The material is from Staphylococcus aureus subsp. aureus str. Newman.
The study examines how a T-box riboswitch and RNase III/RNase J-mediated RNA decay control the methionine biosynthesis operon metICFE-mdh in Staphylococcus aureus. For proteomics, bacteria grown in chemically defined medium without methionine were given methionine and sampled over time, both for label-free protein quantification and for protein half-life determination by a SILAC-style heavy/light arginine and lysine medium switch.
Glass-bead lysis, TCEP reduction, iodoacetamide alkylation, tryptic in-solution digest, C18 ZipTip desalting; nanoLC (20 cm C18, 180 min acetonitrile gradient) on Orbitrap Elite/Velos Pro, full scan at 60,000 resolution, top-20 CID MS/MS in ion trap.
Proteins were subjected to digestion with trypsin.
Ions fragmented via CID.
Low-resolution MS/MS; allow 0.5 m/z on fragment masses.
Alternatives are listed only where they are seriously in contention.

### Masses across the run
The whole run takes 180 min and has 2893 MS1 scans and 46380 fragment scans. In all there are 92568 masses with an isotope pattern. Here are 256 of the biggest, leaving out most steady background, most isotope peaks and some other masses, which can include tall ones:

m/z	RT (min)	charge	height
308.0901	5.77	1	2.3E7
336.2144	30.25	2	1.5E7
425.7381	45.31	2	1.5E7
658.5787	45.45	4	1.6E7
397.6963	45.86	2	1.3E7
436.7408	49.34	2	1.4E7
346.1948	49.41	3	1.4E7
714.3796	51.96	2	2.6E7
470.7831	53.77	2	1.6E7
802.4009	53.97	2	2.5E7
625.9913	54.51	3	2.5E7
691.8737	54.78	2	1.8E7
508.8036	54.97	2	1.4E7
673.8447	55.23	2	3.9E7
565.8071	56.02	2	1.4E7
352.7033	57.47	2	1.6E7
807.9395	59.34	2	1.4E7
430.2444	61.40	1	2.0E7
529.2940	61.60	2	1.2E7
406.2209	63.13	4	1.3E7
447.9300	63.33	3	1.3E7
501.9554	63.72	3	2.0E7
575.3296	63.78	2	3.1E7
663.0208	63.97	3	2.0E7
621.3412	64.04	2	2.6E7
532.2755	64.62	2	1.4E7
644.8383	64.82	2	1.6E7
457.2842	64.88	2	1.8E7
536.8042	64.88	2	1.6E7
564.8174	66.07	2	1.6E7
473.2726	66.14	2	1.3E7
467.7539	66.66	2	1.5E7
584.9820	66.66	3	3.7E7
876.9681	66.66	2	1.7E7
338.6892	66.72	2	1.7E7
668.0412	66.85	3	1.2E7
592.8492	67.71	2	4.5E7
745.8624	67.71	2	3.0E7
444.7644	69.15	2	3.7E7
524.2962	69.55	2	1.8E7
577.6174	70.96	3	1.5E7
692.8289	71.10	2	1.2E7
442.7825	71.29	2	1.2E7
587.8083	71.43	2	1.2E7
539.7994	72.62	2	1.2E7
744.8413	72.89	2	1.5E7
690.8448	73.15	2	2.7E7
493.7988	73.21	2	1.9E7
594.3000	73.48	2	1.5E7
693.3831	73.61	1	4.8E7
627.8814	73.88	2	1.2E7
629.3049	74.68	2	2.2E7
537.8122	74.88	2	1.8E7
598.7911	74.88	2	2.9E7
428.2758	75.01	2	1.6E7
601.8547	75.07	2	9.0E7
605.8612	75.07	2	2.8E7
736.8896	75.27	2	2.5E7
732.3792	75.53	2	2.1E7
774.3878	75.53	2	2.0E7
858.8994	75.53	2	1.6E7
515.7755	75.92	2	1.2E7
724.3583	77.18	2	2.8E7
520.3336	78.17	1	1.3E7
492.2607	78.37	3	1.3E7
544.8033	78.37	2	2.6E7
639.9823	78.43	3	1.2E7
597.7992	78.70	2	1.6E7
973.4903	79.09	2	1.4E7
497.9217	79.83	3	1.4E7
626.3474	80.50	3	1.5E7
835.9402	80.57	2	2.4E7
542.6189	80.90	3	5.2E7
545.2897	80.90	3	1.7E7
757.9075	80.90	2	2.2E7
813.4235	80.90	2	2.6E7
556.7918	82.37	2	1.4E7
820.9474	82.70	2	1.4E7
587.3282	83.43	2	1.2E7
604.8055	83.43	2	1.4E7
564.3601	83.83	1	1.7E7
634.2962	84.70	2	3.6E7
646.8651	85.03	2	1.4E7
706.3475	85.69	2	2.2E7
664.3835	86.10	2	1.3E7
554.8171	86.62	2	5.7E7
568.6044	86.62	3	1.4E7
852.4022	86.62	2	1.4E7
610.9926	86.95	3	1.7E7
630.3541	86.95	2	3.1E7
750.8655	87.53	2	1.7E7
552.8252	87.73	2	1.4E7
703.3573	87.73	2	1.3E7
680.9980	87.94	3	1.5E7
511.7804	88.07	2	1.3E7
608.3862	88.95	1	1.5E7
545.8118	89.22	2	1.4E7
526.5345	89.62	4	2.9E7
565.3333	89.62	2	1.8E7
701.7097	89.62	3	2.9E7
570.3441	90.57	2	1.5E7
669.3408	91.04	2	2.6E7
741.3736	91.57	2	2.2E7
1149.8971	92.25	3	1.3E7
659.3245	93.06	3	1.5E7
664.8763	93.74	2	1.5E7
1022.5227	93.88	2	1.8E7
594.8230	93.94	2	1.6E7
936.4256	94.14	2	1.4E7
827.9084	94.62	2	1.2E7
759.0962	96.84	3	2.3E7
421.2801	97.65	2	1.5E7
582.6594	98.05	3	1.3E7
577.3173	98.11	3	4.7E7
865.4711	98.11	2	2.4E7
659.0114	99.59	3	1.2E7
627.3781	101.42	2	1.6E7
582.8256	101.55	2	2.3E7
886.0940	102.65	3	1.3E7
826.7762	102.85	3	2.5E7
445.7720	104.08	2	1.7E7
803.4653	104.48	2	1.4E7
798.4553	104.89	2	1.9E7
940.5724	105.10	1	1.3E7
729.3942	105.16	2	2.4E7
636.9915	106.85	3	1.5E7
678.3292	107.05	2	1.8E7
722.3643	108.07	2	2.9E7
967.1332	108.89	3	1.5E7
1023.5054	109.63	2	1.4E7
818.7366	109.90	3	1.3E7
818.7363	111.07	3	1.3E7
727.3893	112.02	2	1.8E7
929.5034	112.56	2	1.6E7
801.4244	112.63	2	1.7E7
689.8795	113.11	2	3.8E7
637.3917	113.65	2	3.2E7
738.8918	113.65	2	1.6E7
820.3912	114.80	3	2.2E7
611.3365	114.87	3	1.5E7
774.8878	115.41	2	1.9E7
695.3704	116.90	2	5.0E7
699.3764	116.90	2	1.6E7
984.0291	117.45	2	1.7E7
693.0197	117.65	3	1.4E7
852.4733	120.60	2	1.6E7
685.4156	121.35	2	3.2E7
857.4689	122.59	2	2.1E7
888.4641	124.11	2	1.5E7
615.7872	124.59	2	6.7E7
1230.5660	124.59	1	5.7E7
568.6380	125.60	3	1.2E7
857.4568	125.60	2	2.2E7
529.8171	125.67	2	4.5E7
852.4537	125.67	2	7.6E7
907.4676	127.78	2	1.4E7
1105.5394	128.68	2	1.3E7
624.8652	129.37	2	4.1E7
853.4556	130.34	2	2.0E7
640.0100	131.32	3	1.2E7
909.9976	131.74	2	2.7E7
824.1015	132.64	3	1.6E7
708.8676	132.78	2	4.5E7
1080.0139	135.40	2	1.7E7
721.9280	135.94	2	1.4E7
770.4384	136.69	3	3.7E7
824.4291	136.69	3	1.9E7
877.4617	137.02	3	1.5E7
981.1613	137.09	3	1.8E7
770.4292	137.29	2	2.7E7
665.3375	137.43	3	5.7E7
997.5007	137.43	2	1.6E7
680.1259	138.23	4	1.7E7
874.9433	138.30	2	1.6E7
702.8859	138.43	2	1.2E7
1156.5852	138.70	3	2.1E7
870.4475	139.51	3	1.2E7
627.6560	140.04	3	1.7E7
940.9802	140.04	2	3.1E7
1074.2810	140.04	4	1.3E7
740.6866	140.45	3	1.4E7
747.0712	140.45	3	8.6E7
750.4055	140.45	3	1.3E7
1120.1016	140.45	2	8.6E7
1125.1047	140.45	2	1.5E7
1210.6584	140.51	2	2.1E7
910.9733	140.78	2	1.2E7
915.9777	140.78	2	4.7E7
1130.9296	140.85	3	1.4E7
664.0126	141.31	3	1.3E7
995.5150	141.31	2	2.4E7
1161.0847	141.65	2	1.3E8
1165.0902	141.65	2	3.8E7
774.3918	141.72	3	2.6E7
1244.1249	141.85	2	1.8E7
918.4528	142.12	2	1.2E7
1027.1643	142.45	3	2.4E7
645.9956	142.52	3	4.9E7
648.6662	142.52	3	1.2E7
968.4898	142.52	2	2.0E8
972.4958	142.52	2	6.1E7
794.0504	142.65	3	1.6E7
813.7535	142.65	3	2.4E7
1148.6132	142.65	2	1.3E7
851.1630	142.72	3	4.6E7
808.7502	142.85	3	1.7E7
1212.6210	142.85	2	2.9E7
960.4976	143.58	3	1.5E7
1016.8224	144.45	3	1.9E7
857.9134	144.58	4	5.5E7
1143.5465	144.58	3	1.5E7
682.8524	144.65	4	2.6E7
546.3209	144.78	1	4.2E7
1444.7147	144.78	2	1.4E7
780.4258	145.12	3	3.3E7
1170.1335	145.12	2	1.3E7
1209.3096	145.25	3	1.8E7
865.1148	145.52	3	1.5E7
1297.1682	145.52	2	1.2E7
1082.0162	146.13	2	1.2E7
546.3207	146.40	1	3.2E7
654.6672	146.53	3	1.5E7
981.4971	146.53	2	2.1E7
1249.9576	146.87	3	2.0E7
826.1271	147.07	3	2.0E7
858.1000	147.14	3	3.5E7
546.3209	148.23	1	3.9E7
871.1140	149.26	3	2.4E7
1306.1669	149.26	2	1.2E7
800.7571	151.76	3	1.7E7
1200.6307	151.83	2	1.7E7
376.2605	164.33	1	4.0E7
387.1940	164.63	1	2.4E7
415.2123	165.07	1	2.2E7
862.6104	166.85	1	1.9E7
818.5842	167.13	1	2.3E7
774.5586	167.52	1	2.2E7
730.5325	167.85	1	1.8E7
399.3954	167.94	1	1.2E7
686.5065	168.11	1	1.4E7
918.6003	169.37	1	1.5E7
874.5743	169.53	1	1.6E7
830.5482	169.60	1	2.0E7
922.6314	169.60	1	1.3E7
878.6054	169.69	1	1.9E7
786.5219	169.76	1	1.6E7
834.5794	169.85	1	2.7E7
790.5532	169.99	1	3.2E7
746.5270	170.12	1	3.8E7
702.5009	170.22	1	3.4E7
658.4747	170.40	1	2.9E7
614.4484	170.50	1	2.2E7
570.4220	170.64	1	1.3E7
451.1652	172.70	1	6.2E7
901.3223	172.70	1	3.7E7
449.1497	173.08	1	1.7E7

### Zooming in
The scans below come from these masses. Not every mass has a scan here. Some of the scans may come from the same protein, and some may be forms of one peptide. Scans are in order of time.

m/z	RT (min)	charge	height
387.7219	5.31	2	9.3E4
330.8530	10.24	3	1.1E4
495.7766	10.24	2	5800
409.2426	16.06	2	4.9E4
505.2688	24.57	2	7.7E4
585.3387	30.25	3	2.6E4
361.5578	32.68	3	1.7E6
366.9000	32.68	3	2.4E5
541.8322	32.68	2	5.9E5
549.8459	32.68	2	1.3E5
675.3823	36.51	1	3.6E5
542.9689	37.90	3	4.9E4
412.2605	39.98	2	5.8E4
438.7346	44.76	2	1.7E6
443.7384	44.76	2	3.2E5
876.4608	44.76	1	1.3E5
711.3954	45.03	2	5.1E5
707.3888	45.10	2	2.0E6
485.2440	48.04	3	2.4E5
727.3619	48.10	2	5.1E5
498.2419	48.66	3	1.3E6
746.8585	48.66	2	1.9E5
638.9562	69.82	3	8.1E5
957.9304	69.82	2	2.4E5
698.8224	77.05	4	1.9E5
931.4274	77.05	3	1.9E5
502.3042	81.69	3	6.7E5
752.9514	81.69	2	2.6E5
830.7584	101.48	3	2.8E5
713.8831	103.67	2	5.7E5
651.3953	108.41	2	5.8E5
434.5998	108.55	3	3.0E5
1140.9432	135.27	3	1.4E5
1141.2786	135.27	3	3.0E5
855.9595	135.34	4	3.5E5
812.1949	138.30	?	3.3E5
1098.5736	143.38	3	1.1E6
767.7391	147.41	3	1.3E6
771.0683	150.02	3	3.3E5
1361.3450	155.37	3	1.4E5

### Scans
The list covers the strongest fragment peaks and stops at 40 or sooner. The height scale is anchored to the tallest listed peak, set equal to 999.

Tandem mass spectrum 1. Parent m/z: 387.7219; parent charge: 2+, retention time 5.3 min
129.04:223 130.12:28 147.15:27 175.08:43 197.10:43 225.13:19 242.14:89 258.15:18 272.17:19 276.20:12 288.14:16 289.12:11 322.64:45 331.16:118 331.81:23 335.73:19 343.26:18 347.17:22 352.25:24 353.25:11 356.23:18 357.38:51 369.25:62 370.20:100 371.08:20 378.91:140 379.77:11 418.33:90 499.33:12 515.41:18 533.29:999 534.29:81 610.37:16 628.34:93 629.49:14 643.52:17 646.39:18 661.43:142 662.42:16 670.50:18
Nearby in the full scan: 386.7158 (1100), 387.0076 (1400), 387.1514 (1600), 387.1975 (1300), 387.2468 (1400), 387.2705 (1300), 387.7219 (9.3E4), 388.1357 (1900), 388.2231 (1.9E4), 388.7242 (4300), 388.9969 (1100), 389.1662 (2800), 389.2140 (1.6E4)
Shortlist:
1. LKDAAEK, probability 0.99
Protein: Chaperone protein DnaK (dnaK, A6QHC3)
Fragment matches:
y5 533.29
y1-H2O 129.04
y6 661.43
parent-H2O++ 378.91
y6++ 331.16
b6 628.34
y4 418.33
b2 242.14
y5 isotope 534.29
b3 357.38
y1 147.15
y3 347.17
y6 isotope 662.42
b6 isotope 629.49

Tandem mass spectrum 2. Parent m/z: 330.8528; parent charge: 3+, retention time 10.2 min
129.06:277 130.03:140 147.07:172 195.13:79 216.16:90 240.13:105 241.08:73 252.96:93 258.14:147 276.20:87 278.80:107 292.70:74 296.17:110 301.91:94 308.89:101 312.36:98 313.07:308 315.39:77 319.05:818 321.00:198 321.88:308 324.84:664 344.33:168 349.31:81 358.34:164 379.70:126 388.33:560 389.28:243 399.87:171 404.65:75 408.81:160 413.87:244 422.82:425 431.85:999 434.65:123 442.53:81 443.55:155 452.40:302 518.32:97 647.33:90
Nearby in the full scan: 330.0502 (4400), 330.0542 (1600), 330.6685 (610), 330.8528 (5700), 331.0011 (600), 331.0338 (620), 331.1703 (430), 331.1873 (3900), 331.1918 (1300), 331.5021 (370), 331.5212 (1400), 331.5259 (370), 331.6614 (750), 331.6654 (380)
Shortlist:
1. SKKEELEK, probability 0.99
Protein: Chaperone protein DnaK (dnaK, A6QHC3)
Fragment matches:
y6++ 388.33
b7++ 422.82
y7++ 452.40
y1-H2O 129.06
b7-H2O++ 413.87
y1 147.07
b3 344.33
b6++ 358.34
y2-H2O 258.14
y4 518.32
b2 216.16
y5 647.33
y2 276.20
b6-H2O++ 349.31
y3++ 195.13
y5-H2O++ 315.39
b5-H2O++ 292.70

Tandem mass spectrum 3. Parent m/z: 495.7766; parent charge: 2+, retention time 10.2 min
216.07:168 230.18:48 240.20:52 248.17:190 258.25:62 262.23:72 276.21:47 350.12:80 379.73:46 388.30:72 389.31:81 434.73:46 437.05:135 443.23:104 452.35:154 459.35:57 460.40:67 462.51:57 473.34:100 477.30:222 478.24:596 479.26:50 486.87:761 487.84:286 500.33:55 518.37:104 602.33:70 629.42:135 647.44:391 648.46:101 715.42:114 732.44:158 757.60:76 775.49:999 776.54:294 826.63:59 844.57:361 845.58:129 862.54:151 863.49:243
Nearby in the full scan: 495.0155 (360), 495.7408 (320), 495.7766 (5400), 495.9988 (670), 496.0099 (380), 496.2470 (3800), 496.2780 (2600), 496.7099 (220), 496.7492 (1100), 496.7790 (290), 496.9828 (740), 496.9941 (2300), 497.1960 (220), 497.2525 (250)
Same neutral mass as scan 2, at another charge and at about the same time. The peaks in common include scan 2's b2, y2, y4, y5, y6++ and y7++.
Shortlist:
1. SKKEELEK, probability 0.99
Protein: Chaperone protein DnaK (dnaK, A6QHC3)
Fragment matches:
y6 775.49
parent-H2O++ 486.87
y5 647.44
b7 844.57
y6 isotope 776.54
b2 216.07
y7++ 452.35
y5-H2O 629.42
b7 isotope 845.58
b6 715.42
y4 518.37
y5 isotope 648.46
b4 473.34
y3 389.31
y6-H2O 757.60
y6++ 388.30
b5 602.33
y2-H2O 258.25
b7-H2O 826.63
y4-H2O 500.33
y2 276.21

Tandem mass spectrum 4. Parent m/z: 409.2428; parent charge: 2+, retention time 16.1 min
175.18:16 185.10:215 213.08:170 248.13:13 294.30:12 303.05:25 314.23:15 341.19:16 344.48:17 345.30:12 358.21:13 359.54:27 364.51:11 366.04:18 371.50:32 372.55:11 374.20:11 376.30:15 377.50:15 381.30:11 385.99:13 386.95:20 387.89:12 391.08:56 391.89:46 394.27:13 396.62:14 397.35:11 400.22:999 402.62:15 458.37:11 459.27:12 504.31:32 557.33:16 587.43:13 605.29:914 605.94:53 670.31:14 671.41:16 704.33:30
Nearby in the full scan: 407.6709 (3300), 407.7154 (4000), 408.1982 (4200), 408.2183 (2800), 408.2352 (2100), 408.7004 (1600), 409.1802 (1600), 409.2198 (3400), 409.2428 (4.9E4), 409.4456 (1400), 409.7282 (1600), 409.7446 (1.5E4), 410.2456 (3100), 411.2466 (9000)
Shortlist:
1. LVTQQTK, probability 0.99
Protein: ATP synthase subunit delta (atpH, A6QIV0)
Fragment matches:
parent-H2O++ 400.22
y5 605.29
a2 185.10
b2 213.08
y4 504.31
y6 704.33
y5++ 303.05

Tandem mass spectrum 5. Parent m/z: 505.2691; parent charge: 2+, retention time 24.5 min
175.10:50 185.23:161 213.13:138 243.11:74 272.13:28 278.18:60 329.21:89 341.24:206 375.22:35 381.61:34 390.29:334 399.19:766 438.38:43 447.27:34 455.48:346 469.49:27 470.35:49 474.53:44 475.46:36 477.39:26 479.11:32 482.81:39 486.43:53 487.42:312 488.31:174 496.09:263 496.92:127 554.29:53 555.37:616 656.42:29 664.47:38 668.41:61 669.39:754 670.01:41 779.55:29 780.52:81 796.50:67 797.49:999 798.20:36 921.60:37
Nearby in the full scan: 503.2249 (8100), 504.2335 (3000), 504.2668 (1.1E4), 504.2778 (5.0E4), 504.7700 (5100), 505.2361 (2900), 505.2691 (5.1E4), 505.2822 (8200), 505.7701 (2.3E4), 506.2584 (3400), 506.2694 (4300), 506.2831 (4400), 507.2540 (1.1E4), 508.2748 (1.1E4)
Shortlist:
1. VIQNPEGSR[Label:13C(6)15N(4)], probability 0.99
Protein: Chaperone protein DnaK (dnaK, A6QHC3)
Fragment matches:
y7 797.49
y7++ 399.19
y6 669.39
y5 555.37
b4 455.48
y7-H2O++ 390.29
parent-H2O++ 496.09
b3 341.24
y1 or a2 185.23
b2 213.13
y3 329.21
y7-NH3 780.52
y5++ 278.18
b4-NH3 438.38
b6-NH3 664.47
y7-H2O 779.55
y2 272.13

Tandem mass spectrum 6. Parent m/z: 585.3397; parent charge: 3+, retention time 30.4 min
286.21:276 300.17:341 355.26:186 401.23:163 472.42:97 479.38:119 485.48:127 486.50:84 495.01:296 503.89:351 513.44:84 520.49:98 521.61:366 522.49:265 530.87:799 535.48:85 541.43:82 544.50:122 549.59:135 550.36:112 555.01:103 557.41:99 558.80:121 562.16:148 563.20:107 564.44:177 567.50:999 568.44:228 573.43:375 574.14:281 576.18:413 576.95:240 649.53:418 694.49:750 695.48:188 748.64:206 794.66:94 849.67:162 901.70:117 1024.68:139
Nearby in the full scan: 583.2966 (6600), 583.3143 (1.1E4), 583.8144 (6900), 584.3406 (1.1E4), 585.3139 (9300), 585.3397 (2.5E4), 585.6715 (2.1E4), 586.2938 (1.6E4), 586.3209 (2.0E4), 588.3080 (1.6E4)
Shortlist:
1. R[Label:13C(6)15N(4)]QAITNPNTVQSIK[Label:13C(6)15N(2)]R[Label:13C(6)15N(4)], probability 0.99
Protein: Chaperone protein DnaK (dnaK, A6QHC3)
Fragment matches:
y9++ 530.87
b6 694.49
y5 649.53
y4 521.61
b9++ 503.89
b9-H2O++ 495.01
y6 748.64
b6 isotope 695.48
y7 849.67
b10-H2O++ 544.50
b4 479.38
y14++ 794.66

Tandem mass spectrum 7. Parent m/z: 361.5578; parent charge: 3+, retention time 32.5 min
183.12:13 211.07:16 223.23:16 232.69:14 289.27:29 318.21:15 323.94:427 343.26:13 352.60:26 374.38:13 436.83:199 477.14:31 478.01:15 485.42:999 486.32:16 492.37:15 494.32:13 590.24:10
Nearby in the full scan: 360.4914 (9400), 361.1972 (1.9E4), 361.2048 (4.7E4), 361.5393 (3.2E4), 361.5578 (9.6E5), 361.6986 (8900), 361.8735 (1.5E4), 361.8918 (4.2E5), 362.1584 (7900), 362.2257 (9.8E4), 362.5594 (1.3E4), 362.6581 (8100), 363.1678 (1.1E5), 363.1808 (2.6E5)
Shortlist:
1. IPAVQEAVKK, probability 0.90
Protein: Chaperone protein DnaK (dnaK, A6QHC3)
Fragment matches:
y9++ 485.42
y9+++ 323.94
y8++ 436.83

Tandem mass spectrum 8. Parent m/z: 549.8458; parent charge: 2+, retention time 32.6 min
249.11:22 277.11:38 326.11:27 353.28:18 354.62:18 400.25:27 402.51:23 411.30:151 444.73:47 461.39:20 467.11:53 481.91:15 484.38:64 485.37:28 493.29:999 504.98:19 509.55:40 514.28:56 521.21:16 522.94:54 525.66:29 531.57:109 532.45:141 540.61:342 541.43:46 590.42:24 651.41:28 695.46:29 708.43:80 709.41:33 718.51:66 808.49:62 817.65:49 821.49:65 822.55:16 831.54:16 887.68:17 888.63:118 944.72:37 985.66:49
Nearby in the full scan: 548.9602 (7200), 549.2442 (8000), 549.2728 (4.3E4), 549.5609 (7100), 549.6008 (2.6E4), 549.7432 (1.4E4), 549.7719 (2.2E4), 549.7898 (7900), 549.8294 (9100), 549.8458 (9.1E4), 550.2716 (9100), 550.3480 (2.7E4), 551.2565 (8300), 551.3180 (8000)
Shortlist:
1. IPAVQEAVK[Label:13C(6)15N(2)]K[Label:13C(6)15N(2)], probability 0.99
Protein: Chaperone protein DnaK (dnaK, A6QHC3)
Fragment matches:
y9++ 493.29
parent-H2O++ 540.61
y8 888.63
y6 718.51
b8 808.49
y7 817.65
y9 985.66
b9 944.72
b7 709.41
y5 590.42
y4 461.39

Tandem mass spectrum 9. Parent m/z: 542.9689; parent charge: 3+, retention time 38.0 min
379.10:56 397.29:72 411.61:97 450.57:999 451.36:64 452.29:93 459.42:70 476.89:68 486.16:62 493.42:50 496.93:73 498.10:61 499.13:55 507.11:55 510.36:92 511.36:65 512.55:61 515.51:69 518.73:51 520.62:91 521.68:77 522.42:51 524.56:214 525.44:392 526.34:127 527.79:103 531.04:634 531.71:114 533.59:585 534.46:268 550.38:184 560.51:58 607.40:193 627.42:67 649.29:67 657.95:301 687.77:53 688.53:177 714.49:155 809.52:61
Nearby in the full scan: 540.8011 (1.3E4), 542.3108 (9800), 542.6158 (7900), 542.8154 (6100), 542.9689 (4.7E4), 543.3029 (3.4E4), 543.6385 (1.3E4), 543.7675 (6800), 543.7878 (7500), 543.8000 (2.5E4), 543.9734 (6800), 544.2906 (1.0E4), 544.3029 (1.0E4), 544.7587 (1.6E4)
Shortlist:
1. QAITNPNTVQSIK[Carbamidomethyl]R, probability 0.35
Protein: Chaperone protein DnaK (dnaK, A6QHC3), if the peptide is right
Fragment matches:
b10-H2O++ 525.44
y11++ 657.95
y10++ or b6-H2O 607.40
y9++ 550.38
y5 688.53
y12++ 714.49
b5-H2O 510.36
b4-NH3 397.29
y4 560.51

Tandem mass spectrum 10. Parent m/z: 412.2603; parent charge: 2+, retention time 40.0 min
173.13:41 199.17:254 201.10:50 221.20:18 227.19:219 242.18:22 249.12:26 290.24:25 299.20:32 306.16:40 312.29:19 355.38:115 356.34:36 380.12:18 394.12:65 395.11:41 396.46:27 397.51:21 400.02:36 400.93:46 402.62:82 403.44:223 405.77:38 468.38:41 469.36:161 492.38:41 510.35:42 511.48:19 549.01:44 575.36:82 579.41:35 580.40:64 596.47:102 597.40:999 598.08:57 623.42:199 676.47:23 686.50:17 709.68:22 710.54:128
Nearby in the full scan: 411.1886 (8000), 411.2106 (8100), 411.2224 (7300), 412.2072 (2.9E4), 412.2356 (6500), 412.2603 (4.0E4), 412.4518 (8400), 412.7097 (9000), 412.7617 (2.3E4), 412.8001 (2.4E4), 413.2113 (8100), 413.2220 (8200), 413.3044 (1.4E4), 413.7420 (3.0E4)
Shortlist:
1. ILQLNSK[Label:13C(6)15N(2)], probability 0.99
Protein: 65 kDa membrane protein (NWMN_1872, A6QIG2) (or a close relative)
Fragment matches:
y5 597.40
a2 199.17
parent-H2O++ 403.44
b2 227.19
y4 469.36
y6 710.54
b3 355.38
y5-NH3 580.40
b4 468.38
y5-H2O 579.41
y5++ 299.20
y2 242.18

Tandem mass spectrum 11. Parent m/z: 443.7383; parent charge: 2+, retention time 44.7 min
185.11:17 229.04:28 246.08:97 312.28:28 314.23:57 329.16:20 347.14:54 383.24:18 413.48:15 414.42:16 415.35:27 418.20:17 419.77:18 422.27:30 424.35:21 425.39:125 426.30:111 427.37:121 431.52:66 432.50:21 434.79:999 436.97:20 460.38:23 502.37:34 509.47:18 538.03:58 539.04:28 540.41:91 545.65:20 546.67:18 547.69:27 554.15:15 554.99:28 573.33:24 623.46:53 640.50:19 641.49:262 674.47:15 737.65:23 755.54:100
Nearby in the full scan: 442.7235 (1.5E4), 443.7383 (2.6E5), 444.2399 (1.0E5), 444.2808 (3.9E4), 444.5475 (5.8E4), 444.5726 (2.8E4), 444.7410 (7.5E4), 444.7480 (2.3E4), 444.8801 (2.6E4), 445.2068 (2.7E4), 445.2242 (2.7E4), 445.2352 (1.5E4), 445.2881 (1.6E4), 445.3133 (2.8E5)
Shortlist:
1. MNTLIER[Label:13C(6)15N(4)], probability 0.99
Protein: Chaperone protein DnaK (dnaK, A6QHC3)
Fragment matches:
parent-H2O++ 434.79
y5 641.49
y3 427.37
y6 755.54
b2 246.08
y4 540.41
y2 314.23
b3 347.14
y5-H2O 623.46
b2-NH3 229.04
b5 573.33
b4 460.38
b3-H2O 329.16

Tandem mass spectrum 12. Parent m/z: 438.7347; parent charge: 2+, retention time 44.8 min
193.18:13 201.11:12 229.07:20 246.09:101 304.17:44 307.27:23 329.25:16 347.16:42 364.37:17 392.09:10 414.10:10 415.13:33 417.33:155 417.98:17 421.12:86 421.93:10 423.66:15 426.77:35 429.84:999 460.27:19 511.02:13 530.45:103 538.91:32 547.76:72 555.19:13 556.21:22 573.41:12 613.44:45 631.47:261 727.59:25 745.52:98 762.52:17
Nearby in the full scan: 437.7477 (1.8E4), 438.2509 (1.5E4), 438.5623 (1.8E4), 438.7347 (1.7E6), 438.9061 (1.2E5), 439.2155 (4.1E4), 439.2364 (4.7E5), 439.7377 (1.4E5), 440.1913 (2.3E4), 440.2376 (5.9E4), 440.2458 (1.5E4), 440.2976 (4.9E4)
Against scan 11, this peptide measures about 10.01 Da lighter. Shared peaks include scan 11's b2, b3, b4 and b5. Shifted by that mass: that scan's y2 to 304.17, y3 to 417.33, y4 to 530.45, y5 to 631.47, y6 to 745.52.
Shortlist:
1. MNTLIER, probability 0.99
Protein: Chaperone protein DnaK (dnaK, A6QHC3)
Fragment matches:
parent-H2O++ 429.84
y5 631.47
y3 417.33
y4 530.45
b2 246.09
y6 745.52
y5-H2O 613.44
y2 304.17
b3 347.16
y6-H2O 727.59
y5-H2O++ 307.27
b5-NH3 556.21
b2-NH3 229.07
b4 460.27
b5 573.41

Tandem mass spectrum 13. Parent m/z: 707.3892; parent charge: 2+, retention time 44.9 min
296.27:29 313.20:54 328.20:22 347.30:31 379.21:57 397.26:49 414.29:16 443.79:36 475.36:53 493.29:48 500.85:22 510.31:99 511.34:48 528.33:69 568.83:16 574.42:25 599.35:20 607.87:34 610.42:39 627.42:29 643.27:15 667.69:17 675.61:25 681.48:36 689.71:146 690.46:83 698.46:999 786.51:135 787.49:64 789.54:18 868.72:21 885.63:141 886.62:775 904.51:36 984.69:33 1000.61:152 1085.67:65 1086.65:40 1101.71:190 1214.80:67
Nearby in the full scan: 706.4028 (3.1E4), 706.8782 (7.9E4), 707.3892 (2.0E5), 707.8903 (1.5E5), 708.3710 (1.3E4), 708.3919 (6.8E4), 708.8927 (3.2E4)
Shortlist:
1. QAITNPNTVQSIK, probability 0.99
Protein: Chaperone protein DnaK (dnaK, A6QHC3)
Fragment matches:
parent-H2O++ 698.46
y8 886.62
y10 1101.71
y9 1000.61
b5-H2O 510.31
b5 528.33
y11 1214.80
b3 313.20
y4 475.36
b4-NH3 397.26
y8++ 443.79
y11++ 607.87
y3 347.30
b3-NH3 296.27
y6 675.61
y5 574.42
y9++ 500.85
y8-H2O 868.72
y7 789.54
b4 414.29

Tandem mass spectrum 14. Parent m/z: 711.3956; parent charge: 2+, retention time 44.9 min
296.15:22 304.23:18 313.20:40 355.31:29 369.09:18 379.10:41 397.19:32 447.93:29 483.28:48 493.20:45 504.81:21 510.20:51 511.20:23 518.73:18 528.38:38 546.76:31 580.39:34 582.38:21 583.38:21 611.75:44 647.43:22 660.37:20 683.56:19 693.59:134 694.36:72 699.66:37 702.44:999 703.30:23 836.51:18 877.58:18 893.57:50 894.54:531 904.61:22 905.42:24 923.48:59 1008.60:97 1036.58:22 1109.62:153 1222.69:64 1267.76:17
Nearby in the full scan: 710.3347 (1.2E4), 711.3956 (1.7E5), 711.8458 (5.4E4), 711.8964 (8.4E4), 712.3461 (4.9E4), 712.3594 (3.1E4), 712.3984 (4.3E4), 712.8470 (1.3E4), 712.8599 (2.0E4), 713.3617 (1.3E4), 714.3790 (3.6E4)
Compared with scan 13, the neutral mass is about 8.01 Da heavier. The peaks in common include that scan's b3 and b5. Shifted by that mass, divided by the ion's charge: scan 13's y3 to 355.31, y4 to 483.28, y5 to 582.38, y8 to 894.54, y8++ to 447.93.
Shortlist:
1. QAITNPNTVQSIK[Label:13C(6)15N(2)], probability 0.99
Protein: Chaperone protein DnaK (dnaK, A6QHC3)
Fragment matches:
parent-H2O++ 702.44
y8 894.54
y10 1109.62
y9 1008.60
y11 1222.69
b5-H2O 510.20
y4 483.28
b3 313.20
b5 528.38
b4-NH3 397.19
y3 355.31
y8++ 447.93
y12++ 647.43
b3-NH3 296.15
y5 582.38
y9++ 504.81
b12 1267.76

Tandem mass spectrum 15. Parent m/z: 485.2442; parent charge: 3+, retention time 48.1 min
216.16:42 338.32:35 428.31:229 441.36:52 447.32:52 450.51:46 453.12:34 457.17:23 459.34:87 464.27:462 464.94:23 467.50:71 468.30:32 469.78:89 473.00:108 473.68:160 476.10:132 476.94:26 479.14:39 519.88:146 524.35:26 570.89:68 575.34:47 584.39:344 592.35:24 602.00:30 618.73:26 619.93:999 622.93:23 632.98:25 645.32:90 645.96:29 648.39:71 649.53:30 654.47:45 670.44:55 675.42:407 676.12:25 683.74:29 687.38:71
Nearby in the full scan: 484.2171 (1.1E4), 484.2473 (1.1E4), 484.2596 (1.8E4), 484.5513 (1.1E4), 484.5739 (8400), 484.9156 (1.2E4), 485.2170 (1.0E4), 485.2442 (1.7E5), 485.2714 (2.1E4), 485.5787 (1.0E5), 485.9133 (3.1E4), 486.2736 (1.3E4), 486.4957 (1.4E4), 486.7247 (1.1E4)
Shortlist:
1. NTAESYLGEKVDK, probability 0.99
Protein: Chaperone protein DnaK (dnaK, A6QHC3)
Fragment matches:
y11++ 619.93
y6 675.42
y10++ 584.39
y9++ 519.88
y8++ 476.10
b12-H2O++ 645.32
y12++ 670.44
b12++ 654.47
b2 216.16
y6++ 338.32

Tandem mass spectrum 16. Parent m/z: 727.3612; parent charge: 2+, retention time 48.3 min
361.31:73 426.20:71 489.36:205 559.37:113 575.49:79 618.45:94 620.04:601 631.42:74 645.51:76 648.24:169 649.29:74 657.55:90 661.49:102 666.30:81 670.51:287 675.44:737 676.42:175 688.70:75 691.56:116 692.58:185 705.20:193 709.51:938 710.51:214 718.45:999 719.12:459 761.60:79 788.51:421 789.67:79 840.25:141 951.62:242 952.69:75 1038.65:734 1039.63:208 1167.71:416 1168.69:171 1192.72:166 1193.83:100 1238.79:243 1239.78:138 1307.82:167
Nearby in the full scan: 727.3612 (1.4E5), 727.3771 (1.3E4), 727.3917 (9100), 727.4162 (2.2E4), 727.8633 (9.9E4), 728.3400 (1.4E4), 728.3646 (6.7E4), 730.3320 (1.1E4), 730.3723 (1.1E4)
The same neutral mass as scan 15, at another charge and at about the same time. Shared peaks include that scan's y6, y11++ and y12++.
Shortlist:
1. NTAESYLGEKVDK, probability 0.99
Protein: Chaperone protein DnaK (dnaK, A6QHC3)
Fragment matches:
parent-H2O++ 718.45
y6 675.44
y9 1038.65
y11++ 620.04
y7 788.51
y10 1167.71
y12++ 670.51
y11 1238.79
y8 951.62
y9 isotope 1039.63
y4 489.36
y6 isotope 676.42
y10 isotope 1168.69
b12 1307.82
b11 1192.72
y11 isotope 1239.78
y12-H2O++ 661.49
b11 isotope 1193.83
y5 618.45
y6-H2O 657.55
b6 666.30
y7 isotope 789.67
y10-H2O++ 575.49
b7-H2O 761.60
b12-H2O++ 645.51
y8 isotope 952.69
y3 361.31

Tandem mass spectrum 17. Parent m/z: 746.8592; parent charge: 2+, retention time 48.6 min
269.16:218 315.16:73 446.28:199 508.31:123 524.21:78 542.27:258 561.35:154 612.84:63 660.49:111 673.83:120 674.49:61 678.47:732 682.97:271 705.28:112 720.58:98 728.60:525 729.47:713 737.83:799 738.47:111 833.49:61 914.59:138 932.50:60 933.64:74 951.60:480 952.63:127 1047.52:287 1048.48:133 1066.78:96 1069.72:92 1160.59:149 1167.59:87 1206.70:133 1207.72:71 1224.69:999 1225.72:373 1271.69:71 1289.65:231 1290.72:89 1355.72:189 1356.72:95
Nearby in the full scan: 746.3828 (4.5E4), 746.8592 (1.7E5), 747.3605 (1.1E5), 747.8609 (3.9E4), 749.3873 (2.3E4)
Shortlist:
1. HMGTDYKVDIEGK, probability 0.99
Protein: Chaperone protein DnaK (dnaK, A6QHC3)
Fragment matches:
y11 1224.69
parent-H2O++ 737.83
y12++ 678.47
y8 951.60
y11 isotope 1225.72
b9 1047.52
b5 542.27
b11 1289.65
b2 269.16
y4 446.28
y12 1355.72
y5 561.35
b10 1160.59
b8-H2O 914.59
b9 isotope 1048.48
y11-H2O 1206.70
y8 isotope 952.63
b12++ 673.83
b6 705.28
y6 660.49
y9 1066.78
y12 isotope 1356.72
b11 isotope 1290.72
y10 1167.59
b5-H2O 524.21
y8-H2O 933.64
y3-H2O 315.16
b11-H2O 1271.69
y11++ 612.84
b7 833.49
b8 932.50

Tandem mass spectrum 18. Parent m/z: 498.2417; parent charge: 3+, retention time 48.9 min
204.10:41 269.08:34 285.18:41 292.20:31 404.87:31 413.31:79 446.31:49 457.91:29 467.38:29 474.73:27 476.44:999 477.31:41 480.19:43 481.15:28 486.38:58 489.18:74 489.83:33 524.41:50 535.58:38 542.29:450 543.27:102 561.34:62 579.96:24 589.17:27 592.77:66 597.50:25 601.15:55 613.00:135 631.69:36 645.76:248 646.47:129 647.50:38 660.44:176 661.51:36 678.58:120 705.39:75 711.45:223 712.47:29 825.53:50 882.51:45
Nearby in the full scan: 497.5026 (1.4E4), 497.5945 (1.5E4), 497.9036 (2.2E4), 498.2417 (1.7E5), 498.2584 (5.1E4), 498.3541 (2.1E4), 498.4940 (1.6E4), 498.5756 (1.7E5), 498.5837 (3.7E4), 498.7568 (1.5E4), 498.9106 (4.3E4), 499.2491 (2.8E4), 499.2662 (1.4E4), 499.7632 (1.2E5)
Same neutral mass as scan 17, at another charge and at about the same time. The peaks in common include scan 17's b2, b5, b6, y4, y5, y6, y11++ and y12++.
Shortlist:
1. HMGTDYKVDIEGK, probability 0.99
Protein: Chaperone protein DnaK (dnaK, A6QHC3)
Fragment matches:
y8++ 476.44
b5 542.29
b11++ 645.76
y6 660.44
y11++ 613.00
y12++ 678.58
b5 isotope 543.27
b6 705.39
y5 561.34
y4 446.31
y2 204.10
y6 isotope 661.51
b2 269.08

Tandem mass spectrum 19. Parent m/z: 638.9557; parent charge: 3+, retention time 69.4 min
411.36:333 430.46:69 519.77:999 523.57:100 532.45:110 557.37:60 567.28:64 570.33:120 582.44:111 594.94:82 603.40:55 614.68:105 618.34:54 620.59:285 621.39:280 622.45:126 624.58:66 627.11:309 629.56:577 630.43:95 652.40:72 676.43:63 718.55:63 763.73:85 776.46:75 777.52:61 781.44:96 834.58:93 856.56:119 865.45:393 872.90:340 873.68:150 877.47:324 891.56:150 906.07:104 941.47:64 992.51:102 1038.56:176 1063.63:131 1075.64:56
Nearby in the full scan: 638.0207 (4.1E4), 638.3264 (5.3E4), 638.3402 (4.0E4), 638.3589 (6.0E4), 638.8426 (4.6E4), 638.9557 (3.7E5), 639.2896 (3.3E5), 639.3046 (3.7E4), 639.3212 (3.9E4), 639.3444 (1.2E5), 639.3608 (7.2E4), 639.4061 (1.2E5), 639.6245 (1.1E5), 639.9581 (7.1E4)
Shortlist:
1. NAGKFEETPC[Carbamidomethyl]EFVDGSK, probability 0.90
Protein: Uncharacterized protein (CNH36_10560, A0AAP2JV11)
Fragment matches:
y9++ 519.77
y15++ 865.45
b8 877.47
y9 1038.56
y10++ 570.33
y15-H2O++ 856.56
y7 781.44
b7 776.46
y6 652.40
b8-H2O++ 430.46
y8 941.47

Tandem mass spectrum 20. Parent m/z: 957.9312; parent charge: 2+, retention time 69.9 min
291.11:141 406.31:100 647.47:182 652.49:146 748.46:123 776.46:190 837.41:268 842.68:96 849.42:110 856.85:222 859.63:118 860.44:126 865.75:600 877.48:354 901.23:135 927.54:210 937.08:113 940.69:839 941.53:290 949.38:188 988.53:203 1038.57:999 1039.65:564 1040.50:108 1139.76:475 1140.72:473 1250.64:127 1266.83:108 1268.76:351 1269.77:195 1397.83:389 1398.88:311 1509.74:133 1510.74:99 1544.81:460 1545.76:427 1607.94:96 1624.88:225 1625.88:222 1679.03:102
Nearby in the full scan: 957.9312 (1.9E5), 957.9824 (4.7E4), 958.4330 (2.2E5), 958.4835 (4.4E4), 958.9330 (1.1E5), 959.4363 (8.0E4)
The same neutral mass as scan 19, at another charge. The peaks in common include that scan's b7, b8, y6, y8, y9 and y15++.
Shortlist:
1. NAGKFEETPC[Carbamidomethyl]EFVDGSK, probability 0.99
Protein: Uncharacterized protein (CNH36_10560, A0AAP2JV11)
Fragment matches:
y9 1038.57
y15++ 865.75
y9 isotope 1039.65
y10 1139.76
y13 1544.81
y13 isotope 1545.76
y12 1397.83
b8 877.48
y11 1268.76
y12 isotope 1398.88
y8 941.53
b14 1624.88
b14 isotope 1625.88
y11 isotope 1269.77
b7 776.46
parent-H2O++ 949.38
b6 647.47
y6 652.49
y16++ 901.23
b13 1509.74
y11-H2O 1250.64
b8-NH3 860.44
a7 748.46
b8-H2O 859.63
y4 406.31
b13 isotope 1510.74

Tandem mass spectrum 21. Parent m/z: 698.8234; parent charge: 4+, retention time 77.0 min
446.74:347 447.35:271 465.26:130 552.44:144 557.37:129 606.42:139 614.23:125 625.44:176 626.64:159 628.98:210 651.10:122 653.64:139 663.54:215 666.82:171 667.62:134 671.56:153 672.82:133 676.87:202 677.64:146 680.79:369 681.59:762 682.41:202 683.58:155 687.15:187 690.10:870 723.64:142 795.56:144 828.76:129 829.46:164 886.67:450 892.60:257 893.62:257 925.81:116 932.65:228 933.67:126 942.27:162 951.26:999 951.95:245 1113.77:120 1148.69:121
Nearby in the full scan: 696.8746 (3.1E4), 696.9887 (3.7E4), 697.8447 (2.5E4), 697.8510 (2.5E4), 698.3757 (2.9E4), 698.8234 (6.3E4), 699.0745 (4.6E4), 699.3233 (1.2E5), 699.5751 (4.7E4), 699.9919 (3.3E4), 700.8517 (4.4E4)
Shortlist:
1. DKNSITNESHWTNEDEPGLSVYEK, probability 0.90
Protein: Oxidoreductase family protein (NWMN_0321, A0A0H3K658)
Fragment matches:
b16++ 951.26
y12++ 690.10
y12-H2O++ 681.59
b15++ 886.67
y8++ 446.74
y8 892.60
y5 625.44
y7 795.56
b19+++ 723.64

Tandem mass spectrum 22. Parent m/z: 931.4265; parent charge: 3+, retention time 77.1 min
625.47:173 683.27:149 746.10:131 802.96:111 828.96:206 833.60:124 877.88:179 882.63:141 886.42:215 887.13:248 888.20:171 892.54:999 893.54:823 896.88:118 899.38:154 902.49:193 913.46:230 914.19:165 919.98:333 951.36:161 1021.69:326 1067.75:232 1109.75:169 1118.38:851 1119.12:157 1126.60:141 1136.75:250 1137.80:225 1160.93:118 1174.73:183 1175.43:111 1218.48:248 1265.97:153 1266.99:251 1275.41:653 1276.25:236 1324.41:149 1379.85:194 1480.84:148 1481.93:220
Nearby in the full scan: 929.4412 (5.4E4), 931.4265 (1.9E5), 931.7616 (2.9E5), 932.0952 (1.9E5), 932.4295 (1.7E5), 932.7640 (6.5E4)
The same neutral mass as scan 21, in a different charge state and at about the same time. Recurring here: scan 21's b15++, b16++, y5 and y8.
Shortlist:
1. DKNSITNESHWTNEDEPGLSVYEK, probability 0.99
Protein: Oxidoreductase family protein (NWMN_0321, A0A0H3K658)
Fragment matches:
y8 892.54
y19++ 1118.38
y22++ 1275.41
y9 1021.69
y10 1136.75
y21++ 1218.48
y18++ 1067.75
y10 isotope 1137.80
b15++ 886.42
b14++ 828.96
y12 1379.85
b8 or y15++ 902.49
y20++ 1174.73
y5 625.47
b16++ 951.36
b20-H2O++ 1119.12
y13 1480.84
b10 1126.60
y19+++ 746.10

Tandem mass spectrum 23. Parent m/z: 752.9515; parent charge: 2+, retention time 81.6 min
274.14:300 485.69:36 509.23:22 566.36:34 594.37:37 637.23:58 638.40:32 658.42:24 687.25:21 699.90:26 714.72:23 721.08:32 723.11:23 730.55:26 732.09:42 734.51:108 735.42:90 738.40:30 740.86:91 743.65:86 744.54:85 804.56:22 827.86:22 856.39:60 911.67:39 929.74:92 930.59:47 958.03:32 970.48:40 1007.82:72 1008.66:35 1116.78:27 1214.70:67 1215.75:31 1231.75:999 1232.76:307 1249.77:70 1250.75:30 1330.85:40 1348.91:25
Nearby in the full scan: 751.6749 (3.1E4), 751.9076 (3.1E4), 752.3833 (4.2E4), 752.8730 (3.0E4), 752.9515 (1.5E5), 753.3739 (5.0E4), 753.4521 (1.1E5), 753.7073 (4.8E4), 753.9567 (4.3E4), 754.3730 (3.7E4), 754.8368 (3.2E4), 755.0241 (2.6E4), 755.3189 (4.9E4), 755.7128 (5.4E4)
Shortlist:
1. RVPQIPLNVVDVR, probability 0.99
Protein: Oxidoreductase family protein (NWMN_0321, A0A0H3K658)
Fragment matches:
b11 1231.75
b11 isotope 1232.76
y2 274.14
parent-H2O++ 743.65
y11 1249.77
b11-NH3 1214.70
y8 911.67
b5 594.37
a5 566.36
b11-NH3 isotope 1215.75
y11 isotope 1250.75
b10 1116.78
y12 1348.91
b7 804.56

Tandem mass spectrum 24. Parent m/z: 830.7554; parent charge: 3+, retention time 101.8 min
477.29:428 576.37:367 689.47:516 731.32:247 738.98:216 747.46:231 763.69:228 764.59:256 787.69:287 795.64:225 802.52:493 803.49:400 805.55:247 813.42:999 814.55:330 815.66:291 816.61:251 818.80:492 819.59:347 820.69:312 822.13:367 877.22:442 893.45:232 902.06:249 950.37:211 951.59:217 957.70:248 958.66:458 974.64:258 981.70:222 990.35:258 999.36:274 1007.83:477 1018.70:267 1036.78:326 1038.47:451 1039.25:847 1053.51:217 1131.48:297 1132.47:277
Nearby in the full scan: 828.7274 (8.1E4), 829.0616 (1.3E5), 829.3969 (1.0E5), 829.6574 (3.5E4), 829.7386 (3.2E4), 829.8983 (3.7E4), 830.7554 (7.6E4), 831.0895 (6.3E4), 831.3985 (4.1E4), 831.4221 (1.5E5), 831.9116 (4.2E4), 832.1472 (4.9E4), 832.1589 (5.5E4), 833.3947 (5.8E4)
Shortlist:
1. QAMKDAGLTNSDIDEVILVGGSTR, probability 0.90
Protein: Chaperone protein DnaK (dnaK, A6QHC3)
Fragment matches:
y7 689.47
y8 802.52
b19++ 1007.83
y5 477.29
y6 576.37
y22+++ 764.59
y14++ or b14++ 731.32
b15++ 795.64

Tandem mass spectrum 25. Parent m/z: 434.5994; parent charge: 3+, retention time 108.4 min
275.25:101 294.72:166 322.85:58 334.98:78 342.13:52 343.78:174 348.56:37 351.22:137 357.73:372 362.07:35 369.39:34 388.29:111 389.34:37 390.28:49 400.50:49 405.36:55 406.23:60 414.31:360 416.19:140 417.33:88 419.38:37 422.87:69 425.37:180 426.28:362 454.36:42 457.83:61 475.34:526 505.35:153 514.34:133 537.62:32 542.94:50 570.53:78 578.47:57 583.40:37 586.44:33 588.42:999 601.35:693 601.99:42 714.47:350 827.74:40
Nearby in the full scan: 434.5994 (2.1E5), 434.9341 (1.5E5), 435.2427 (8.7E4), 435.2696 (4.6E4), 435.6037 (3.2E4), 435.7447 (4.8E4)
Shortlist:
1. KLPDFILSLGAK, probability 0.99
Protein: Oxidoreductase family protein (NWMN_0321, A0A0H3K658)
Fragment matches:
y6 588.42
b5 601.35
y5 475.34
b6++ 357.73
a4 426.28
b7++ 414.31
b6 714.47
y6++ 294.72
b9-H2O++ 505.35
y7++ 351.22
b9++ 514.34
y4 388.29
y3 275.25
b8++ 457.83
b10++ 542.94
b4 454.36
y4 isotope 389.34
b5-H2O 583.40

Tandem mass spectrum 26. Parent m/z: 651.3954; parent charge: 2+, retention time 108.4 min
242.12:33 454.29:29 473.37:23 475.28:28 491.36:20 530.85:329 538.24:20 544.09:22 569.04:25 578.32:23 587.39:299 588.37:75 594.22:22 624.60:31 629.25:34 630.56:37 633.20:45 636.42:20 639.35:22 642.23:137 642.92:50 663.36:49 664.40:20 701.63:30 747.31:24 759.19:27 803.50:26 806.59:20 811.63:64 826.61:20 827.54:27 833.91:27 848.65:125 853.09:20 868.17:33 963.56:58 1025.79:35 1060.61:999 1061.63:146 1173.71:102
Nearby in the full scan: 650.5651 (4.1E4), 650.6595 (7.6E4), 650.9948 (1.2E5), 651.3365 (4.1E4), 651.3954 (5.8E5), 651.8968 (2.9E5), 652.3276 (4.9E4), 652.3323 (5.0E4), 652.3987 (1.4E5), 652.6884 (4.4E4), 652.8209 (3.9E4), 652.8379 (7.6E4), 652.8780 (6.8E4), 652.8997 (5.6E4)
Shortlist:
1. KLPDFILSLGAK, probability 0.99
Protein: Oxidoreductase family protein (NWMN_0321, A0A0H3K658)
Fragment matches:
y10 1060.61
y10++ 530.85
y11++ 587.39
y10 isotope 1061.63
parent-H2O++ 642.23
y8 848.65
y11 1173.71
y9 963.56
b2 242.12
b4 454.29
y5 475.28
b7 827.54

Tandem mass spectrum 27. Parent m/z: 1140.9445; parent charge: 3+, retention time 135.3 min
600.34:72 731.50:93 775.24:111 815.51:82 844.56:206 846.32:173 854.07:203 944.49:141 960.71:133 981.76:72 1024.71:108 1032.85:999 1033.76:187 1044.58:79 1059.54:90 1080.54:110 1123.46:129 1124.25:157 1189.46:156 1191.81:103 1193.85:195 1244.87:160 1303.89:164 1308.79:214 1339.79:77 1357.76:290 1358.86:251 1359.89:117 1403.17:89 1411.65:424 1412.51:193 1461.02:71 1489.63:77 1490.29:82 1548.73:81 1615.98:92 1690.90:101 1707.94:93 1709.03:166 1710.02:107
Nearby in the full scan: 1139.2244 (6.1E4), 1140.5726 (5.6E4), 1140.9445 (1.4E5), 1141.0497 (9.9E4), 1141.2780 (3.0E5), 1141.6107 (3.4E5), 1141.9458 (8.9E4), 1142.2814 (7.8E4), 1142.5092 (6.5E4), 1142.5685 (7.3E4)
Shortlist:
1. KDLSGVSQTQISLPFISAGENGPLHLEVNLTR, probability 0.90
Protein: Chaperone protein DnaK (dnaK, A6QHC3)
Fragment matches:
y19++ 1032.85
y26++ 1411.65
b13 1357.76
b13 isotope 1358.86
y7 844.56
y16++ 854.07
y24++ 1303.89
y22++ 1189.46
y14++ 775.24
y10 1191.81
y6 731.50
b8 815.51
y14 1548.73
b10 1044.58
b13-H2O 1339.79
y28++ 1489.63
y8 981.76
b6 600.34
y27++ 1461.02

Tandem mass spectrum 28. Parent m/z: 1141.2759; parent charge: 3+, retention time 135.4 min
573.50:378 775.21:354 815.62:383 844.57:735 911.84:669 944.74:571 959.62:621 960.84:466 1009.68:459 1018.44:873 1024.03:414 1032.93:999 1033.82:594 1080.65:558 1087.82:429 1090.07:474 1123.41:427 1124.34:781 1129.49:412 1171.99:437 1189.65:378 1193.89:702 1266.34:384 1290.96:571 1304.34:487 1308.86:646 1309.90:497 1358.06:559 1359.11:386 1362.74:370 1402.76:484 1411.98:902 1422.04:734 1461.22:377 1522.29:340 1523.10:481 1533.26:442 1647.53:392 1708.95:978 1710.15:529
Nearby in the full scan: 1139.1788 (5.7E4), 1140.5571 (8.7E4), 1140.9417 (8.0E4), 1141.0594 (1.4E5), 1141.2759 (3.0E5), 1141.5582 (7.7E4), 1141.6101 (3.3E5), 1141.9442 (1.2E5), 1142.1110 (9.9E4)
Relative to scan 27, this peptide measures about 0.99 Da heavier. The peaks in common include that scan's b8, y7, y19++, y22++, y24++, y26++ and y27++.
Shortlist:
1. KDLSGVSQTQISLPFISAGEN[Deamidated]GPLHLEVNLTR, probability 0.60
Protein: Chaperone protein DnaK (dnaK, A6QHC3), if the peptide is right
Fragment matches:
y19++ 1032.93
y26++ 1411.98
y7 844.57
y24++ 1304.34
y20++ 1090.07
y29++ 1533.26
b21++ 1087.82
y31++ 1647.53
b8 815.62
y22++ 1189.65
y27++ 1461.22

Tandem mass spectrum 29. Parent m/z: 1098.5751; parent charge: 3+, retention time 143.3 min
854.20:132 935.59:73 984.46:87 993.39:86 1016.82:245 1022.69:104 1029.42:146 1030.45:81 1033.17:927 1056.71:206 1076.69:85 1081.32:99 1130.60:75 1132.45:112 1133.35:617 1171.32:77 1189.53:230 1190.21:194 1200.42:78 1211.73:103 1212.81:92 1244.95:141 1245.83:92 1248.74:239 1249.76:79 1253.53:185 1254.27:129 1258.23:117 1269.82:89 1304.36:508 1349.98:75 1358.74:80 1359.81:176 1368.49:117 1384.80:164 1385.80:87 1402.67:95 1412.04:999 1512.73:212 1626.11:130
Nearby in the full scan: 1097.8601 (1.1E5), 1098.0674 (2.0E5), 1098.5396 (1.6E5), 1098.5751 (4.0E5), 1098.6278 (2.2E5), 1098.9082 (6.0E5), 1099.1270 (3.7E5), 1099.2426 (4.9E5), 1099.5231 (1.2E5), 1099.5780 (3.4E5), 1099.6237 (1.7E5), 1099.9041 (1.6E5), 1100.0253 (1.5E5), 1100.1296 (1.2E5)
Relative to scan 27, the neutral mass is about 127.11 Da lighter. Recurring here: that scan's y19++, y22++, y24++ and y26++.
Shortlist:
1. DLSGVSQTQISLPFISAGEN[Deamidated]GPLHLEVNLTR, probability 0.75
2. DLSGVSQTQISLPFISAGENGPLHLEVN[Deamidated]LTR, probability 0.10
These differ only in where the modification sits.
Protein: Chaperone protein DnaK (dnaK, A6QHC3)
Fragment matches under the best match:
y26++ 1412.04
y19++ 1033.17
y21++ 1133.35
y24++ 1304.36
y11 1248.74
y22++ 1189.53
y23++ 1253.53
b10 1029.42
y25++ 1368.49
y29+++ 1022.69
b12-H2O 1211.73
b12-H2O isotope 1212.81
y18++ 984.46
y9-H2O 1076.69
b10 isotope 1030.45
y11 isotope 1249.76
y26-H2O+++ 935.59

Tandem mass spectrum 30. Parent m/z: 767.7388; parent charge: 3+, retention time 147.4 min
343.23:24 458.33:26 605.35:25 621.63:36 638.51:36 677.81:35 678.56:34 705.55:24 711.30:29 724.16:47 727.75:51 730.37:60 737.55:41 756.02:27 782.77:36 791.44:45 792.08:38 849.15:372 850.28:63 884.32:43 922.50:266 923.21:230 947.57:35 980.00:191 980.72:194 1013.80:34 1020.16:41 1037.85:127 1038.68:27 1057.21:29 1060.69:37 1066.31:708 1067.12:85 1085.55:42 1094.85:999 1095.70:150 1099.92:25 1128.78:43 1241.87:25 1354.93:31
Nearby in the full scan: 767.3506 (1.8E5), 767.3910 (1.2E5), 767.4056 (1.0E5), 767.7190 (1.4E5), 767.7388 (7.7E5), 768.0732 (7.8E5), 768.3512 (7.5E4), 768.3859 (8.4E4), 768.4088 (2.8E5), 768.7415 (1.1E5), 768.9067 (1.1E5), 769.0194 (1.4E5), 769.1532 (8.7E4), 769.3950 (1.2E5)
Shortlist:
1. LGGDDFDQVIIDYLVAEFK[Label:13C(6)15N(2)]K[Label:13C(6)15N(2)], probability 0.99
Protein: Chaperone protein DnaK (dnaK, A6QHC3)
Fragment matches:
y19++ 1094.85
y18++ 1066.31
y14++ 849.15
y15++ 922.50
y16++ 980.00
y17++ 1037.85
y12++ 727.75
y9 1128.78
y6 737.55
b10 1060.69
y5 638.51
y10++ 621.63
b9 947.57
y8 1013.80
y11 1354.93
y18-H2O++ 1057.21
b5 458.33
b6 605.35
y10 1241.87
b4 343.23

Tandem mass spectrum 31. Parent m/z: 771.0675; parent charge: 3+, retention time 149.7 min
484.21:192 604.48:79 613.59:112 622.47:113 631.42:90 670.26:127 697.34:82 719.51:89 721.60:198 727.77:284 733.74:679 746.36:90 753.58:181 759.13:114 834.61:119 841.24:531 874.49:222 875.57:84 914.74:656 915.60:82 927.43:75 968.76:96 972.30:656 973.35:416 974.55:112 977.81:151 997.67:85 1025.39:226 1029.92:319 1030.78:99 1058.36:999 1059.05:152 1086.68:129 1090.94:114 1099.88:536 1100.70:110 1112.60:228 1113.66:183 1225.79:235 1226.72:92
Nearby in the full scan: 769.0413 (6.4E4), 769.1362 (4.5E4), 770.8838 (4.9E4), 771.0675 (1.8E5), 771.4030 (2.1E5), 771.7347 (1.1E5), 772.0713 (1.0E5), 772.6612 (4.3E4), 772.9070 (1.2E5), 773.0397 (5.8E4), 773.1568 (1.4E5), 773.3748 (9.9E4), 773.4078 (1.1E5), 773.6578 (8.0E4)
Shortlist:
1. [Delta:H(2)C(2)]-LGGDDFDQVIIDYLVAEFKK, probability 0.85
Protein: Chaperone protein DnaK (dnaK, A6QHC3)
Fragment matches:
y18++ 1058.36
y15++ 914.74
y16++ 972.30
y14++ 841.24
y17++ 1029.92
y10 1225.79
y9 1112.60
b8 874.49
y6 721.60
b5 484.21
y9 isotope 1113.66
b10 or y19++ 1086.68
y11++ 670.26
y7 834.61
y5 622.47
y10++ 613.59
y10 isotope 1226.72
b6 631.42
b7 746.36
y12++ 719.51
y8 997.67
b8 isotope 875.57

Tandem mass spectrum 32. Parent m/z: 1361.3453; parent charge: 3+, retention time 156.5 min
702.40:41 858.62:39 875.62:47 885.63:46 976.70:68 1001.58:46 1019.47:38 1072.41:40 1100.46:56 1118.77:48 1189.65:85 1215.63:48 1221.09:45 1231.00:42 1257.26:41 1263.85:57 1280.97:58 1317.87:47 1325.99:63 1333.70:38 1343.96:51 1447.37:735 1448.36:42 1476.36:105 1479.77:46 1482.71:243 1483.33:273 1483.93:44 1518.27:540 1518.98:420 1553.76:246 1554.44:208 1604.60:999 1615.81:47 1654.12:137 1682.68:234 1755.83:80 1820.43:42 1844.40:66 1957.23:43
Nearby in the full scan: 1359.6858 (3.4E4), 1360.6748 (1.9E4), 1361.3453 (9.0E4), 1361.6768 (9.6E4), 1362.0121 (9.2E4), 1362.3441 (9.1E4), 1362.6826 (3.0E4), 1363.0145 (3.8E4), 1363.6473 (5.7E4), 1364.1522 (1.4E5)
Shortlist: no reliable match

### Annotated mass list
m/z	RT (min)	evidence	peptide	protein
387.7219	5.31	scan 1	LKDAAEK	dnaK
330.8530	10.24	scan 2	SKKEELEK	dnaK
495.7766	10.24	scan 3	SKKEELEK	dnaK
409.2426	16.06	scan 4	LVTQQTK	atpH
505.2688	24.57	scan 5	VIQNPEGSR[Label:13C(6)15N(4)]	dnaK
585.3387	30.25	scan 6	R[Label:13C(6)15N(4)]QAITNPNTVQSIK[Label:13C(6)15N(2)]R[Label:13C(6)15N(4)]	dnaK
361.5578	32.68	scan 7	IPAVQEAVKK	dnaK
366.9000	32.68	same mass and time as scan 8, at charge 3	IPAVQEAVK[Label:13C(6)15N(2)]K[Label:13C(6)15N(2)]	dnaK
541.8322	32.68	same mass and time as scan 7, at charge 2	IPAVQEAVKK	dnaK
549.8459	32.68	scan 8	IPAVQEAVK[Label:13C(6)15N(2)]K[Label:13C(6)15N(2)]	dnaK
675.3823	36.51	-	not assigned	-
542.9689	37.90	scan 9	QAITNPNTVQSIK[Carbamidomethyl]R (only a guess)	dnaK, if the peptide is right
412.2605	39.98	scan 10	ILQLNSK[Label:13C(6)15N(2)]	NWMN_1872 (or a close relative)
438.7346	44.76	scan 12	MNTLIER	dnaK
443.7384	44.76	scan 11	MNTLIER[Label:13C(6)15N(4)]	dnaK
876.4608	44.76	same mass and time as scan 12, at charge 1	MNTLIER	dnaK
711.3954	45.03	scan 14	QAITNPNTVQSIK[Label:13C(6)15N(2)]	dnaK
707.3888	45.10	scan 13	QAITNPNTVQSIK	dnaK
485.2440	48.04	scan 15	NTAESYLGEKVDK	dnaK
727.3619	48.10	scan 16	NTAESYLGEKVDK	dnaK
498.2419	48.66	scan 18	HMGTDYKVDIEGK	dnaK
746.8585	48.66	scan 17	HMGTDYKVDIEGK	dnaK
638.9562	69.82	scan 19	NAGKFEETPC[Carbamidomethyl]EFVDGSK	Uncharacterized protein (A0AAP2JV11)
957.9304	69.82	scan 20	NAGKFEETPC[Carbamidomethyl]EFVDGSK	Uncharacterized protein (A0AAP2JV11)
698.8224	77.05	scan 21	DKNSITNESHWTNEDEPGLSVYEK	Oxidoreductase family protein (A0A0H3K658)
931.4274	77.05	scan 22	DKNSITNESHWTNEDEPGLSVYEK	Oxidoreductase family protein (A0A0H3K658)
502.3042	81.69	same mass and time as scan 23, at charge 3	RVPQIPLNVVDVR	Oxidoreductase family protein (A0A0H3K658)
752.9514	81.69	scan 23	RVPQIPLNVVDVR	Oxidoreductase family protein (A0A0H3K658)
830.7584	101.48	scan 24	QAMKDAGLTNSDIDEVILVGGSTR	dnaK
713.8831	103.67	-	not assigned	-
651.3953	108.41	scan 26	KLPDFILSLGAK	Oxidoreductase family protein (A0A0H3K658)
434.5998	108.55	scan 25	KLPDFILSLGAK	Oxidoreductase family protein (A0A0H3K658)
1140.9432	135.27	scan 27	KDLSGVSQTQISLPFISAGENGPLHLEVNLTR	dnaK
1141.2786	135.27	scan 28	KDLSGVSQTQISLPFISAGEN[Deamidated]GPLHLEVNLTR (uncertain)	dnaK, if the peptide is right
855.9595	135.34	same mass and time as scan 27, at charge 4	KDLSGVSQTQISLPFISAGENGPLHLEVNLTR	dnaK
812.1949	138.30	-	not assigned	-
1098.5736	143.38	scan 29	DLSGVSQTQISLPFISAGEN[Deamidated]GPLHLEVNLTR (site uncertain)	dnaK
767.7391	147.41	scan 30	LGGDDFDQVIIDYLVAEFK[Label:13C(6)15N(2)]K[Label:13C(6)15N(2)]	dnaK
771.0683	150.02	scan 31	[Delta:H(2)C(2)]-LGGDDFDQVIIDYLVAEFKK	dnaK
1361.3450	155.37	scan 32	not assigned	-

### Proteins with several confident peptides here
- Scans 1, 2, 3, 5, 6, 7, 8, 11, 12, 13, 14, 15, 16, 17, 18, 24, 27, 29, 30 and 31: 13 peptides of Chaperone protein DnaK (dnaK, A6QHC3). These scans cover residues 26-34, 55-82, 99-111, 197-216, 232-238, 241-272, 292-325, 378-384 and 556-563 of its 610 residues. Scans 9 and 28 may belong here too.
- Scans 21, 22, 23, 25 and 26: 3 peptides of Oxidoreductase family protein (NWMN_0321, A0A0H3K658). These scans cover residues 135-158, 214-226 and 278-289 of its 341 residues.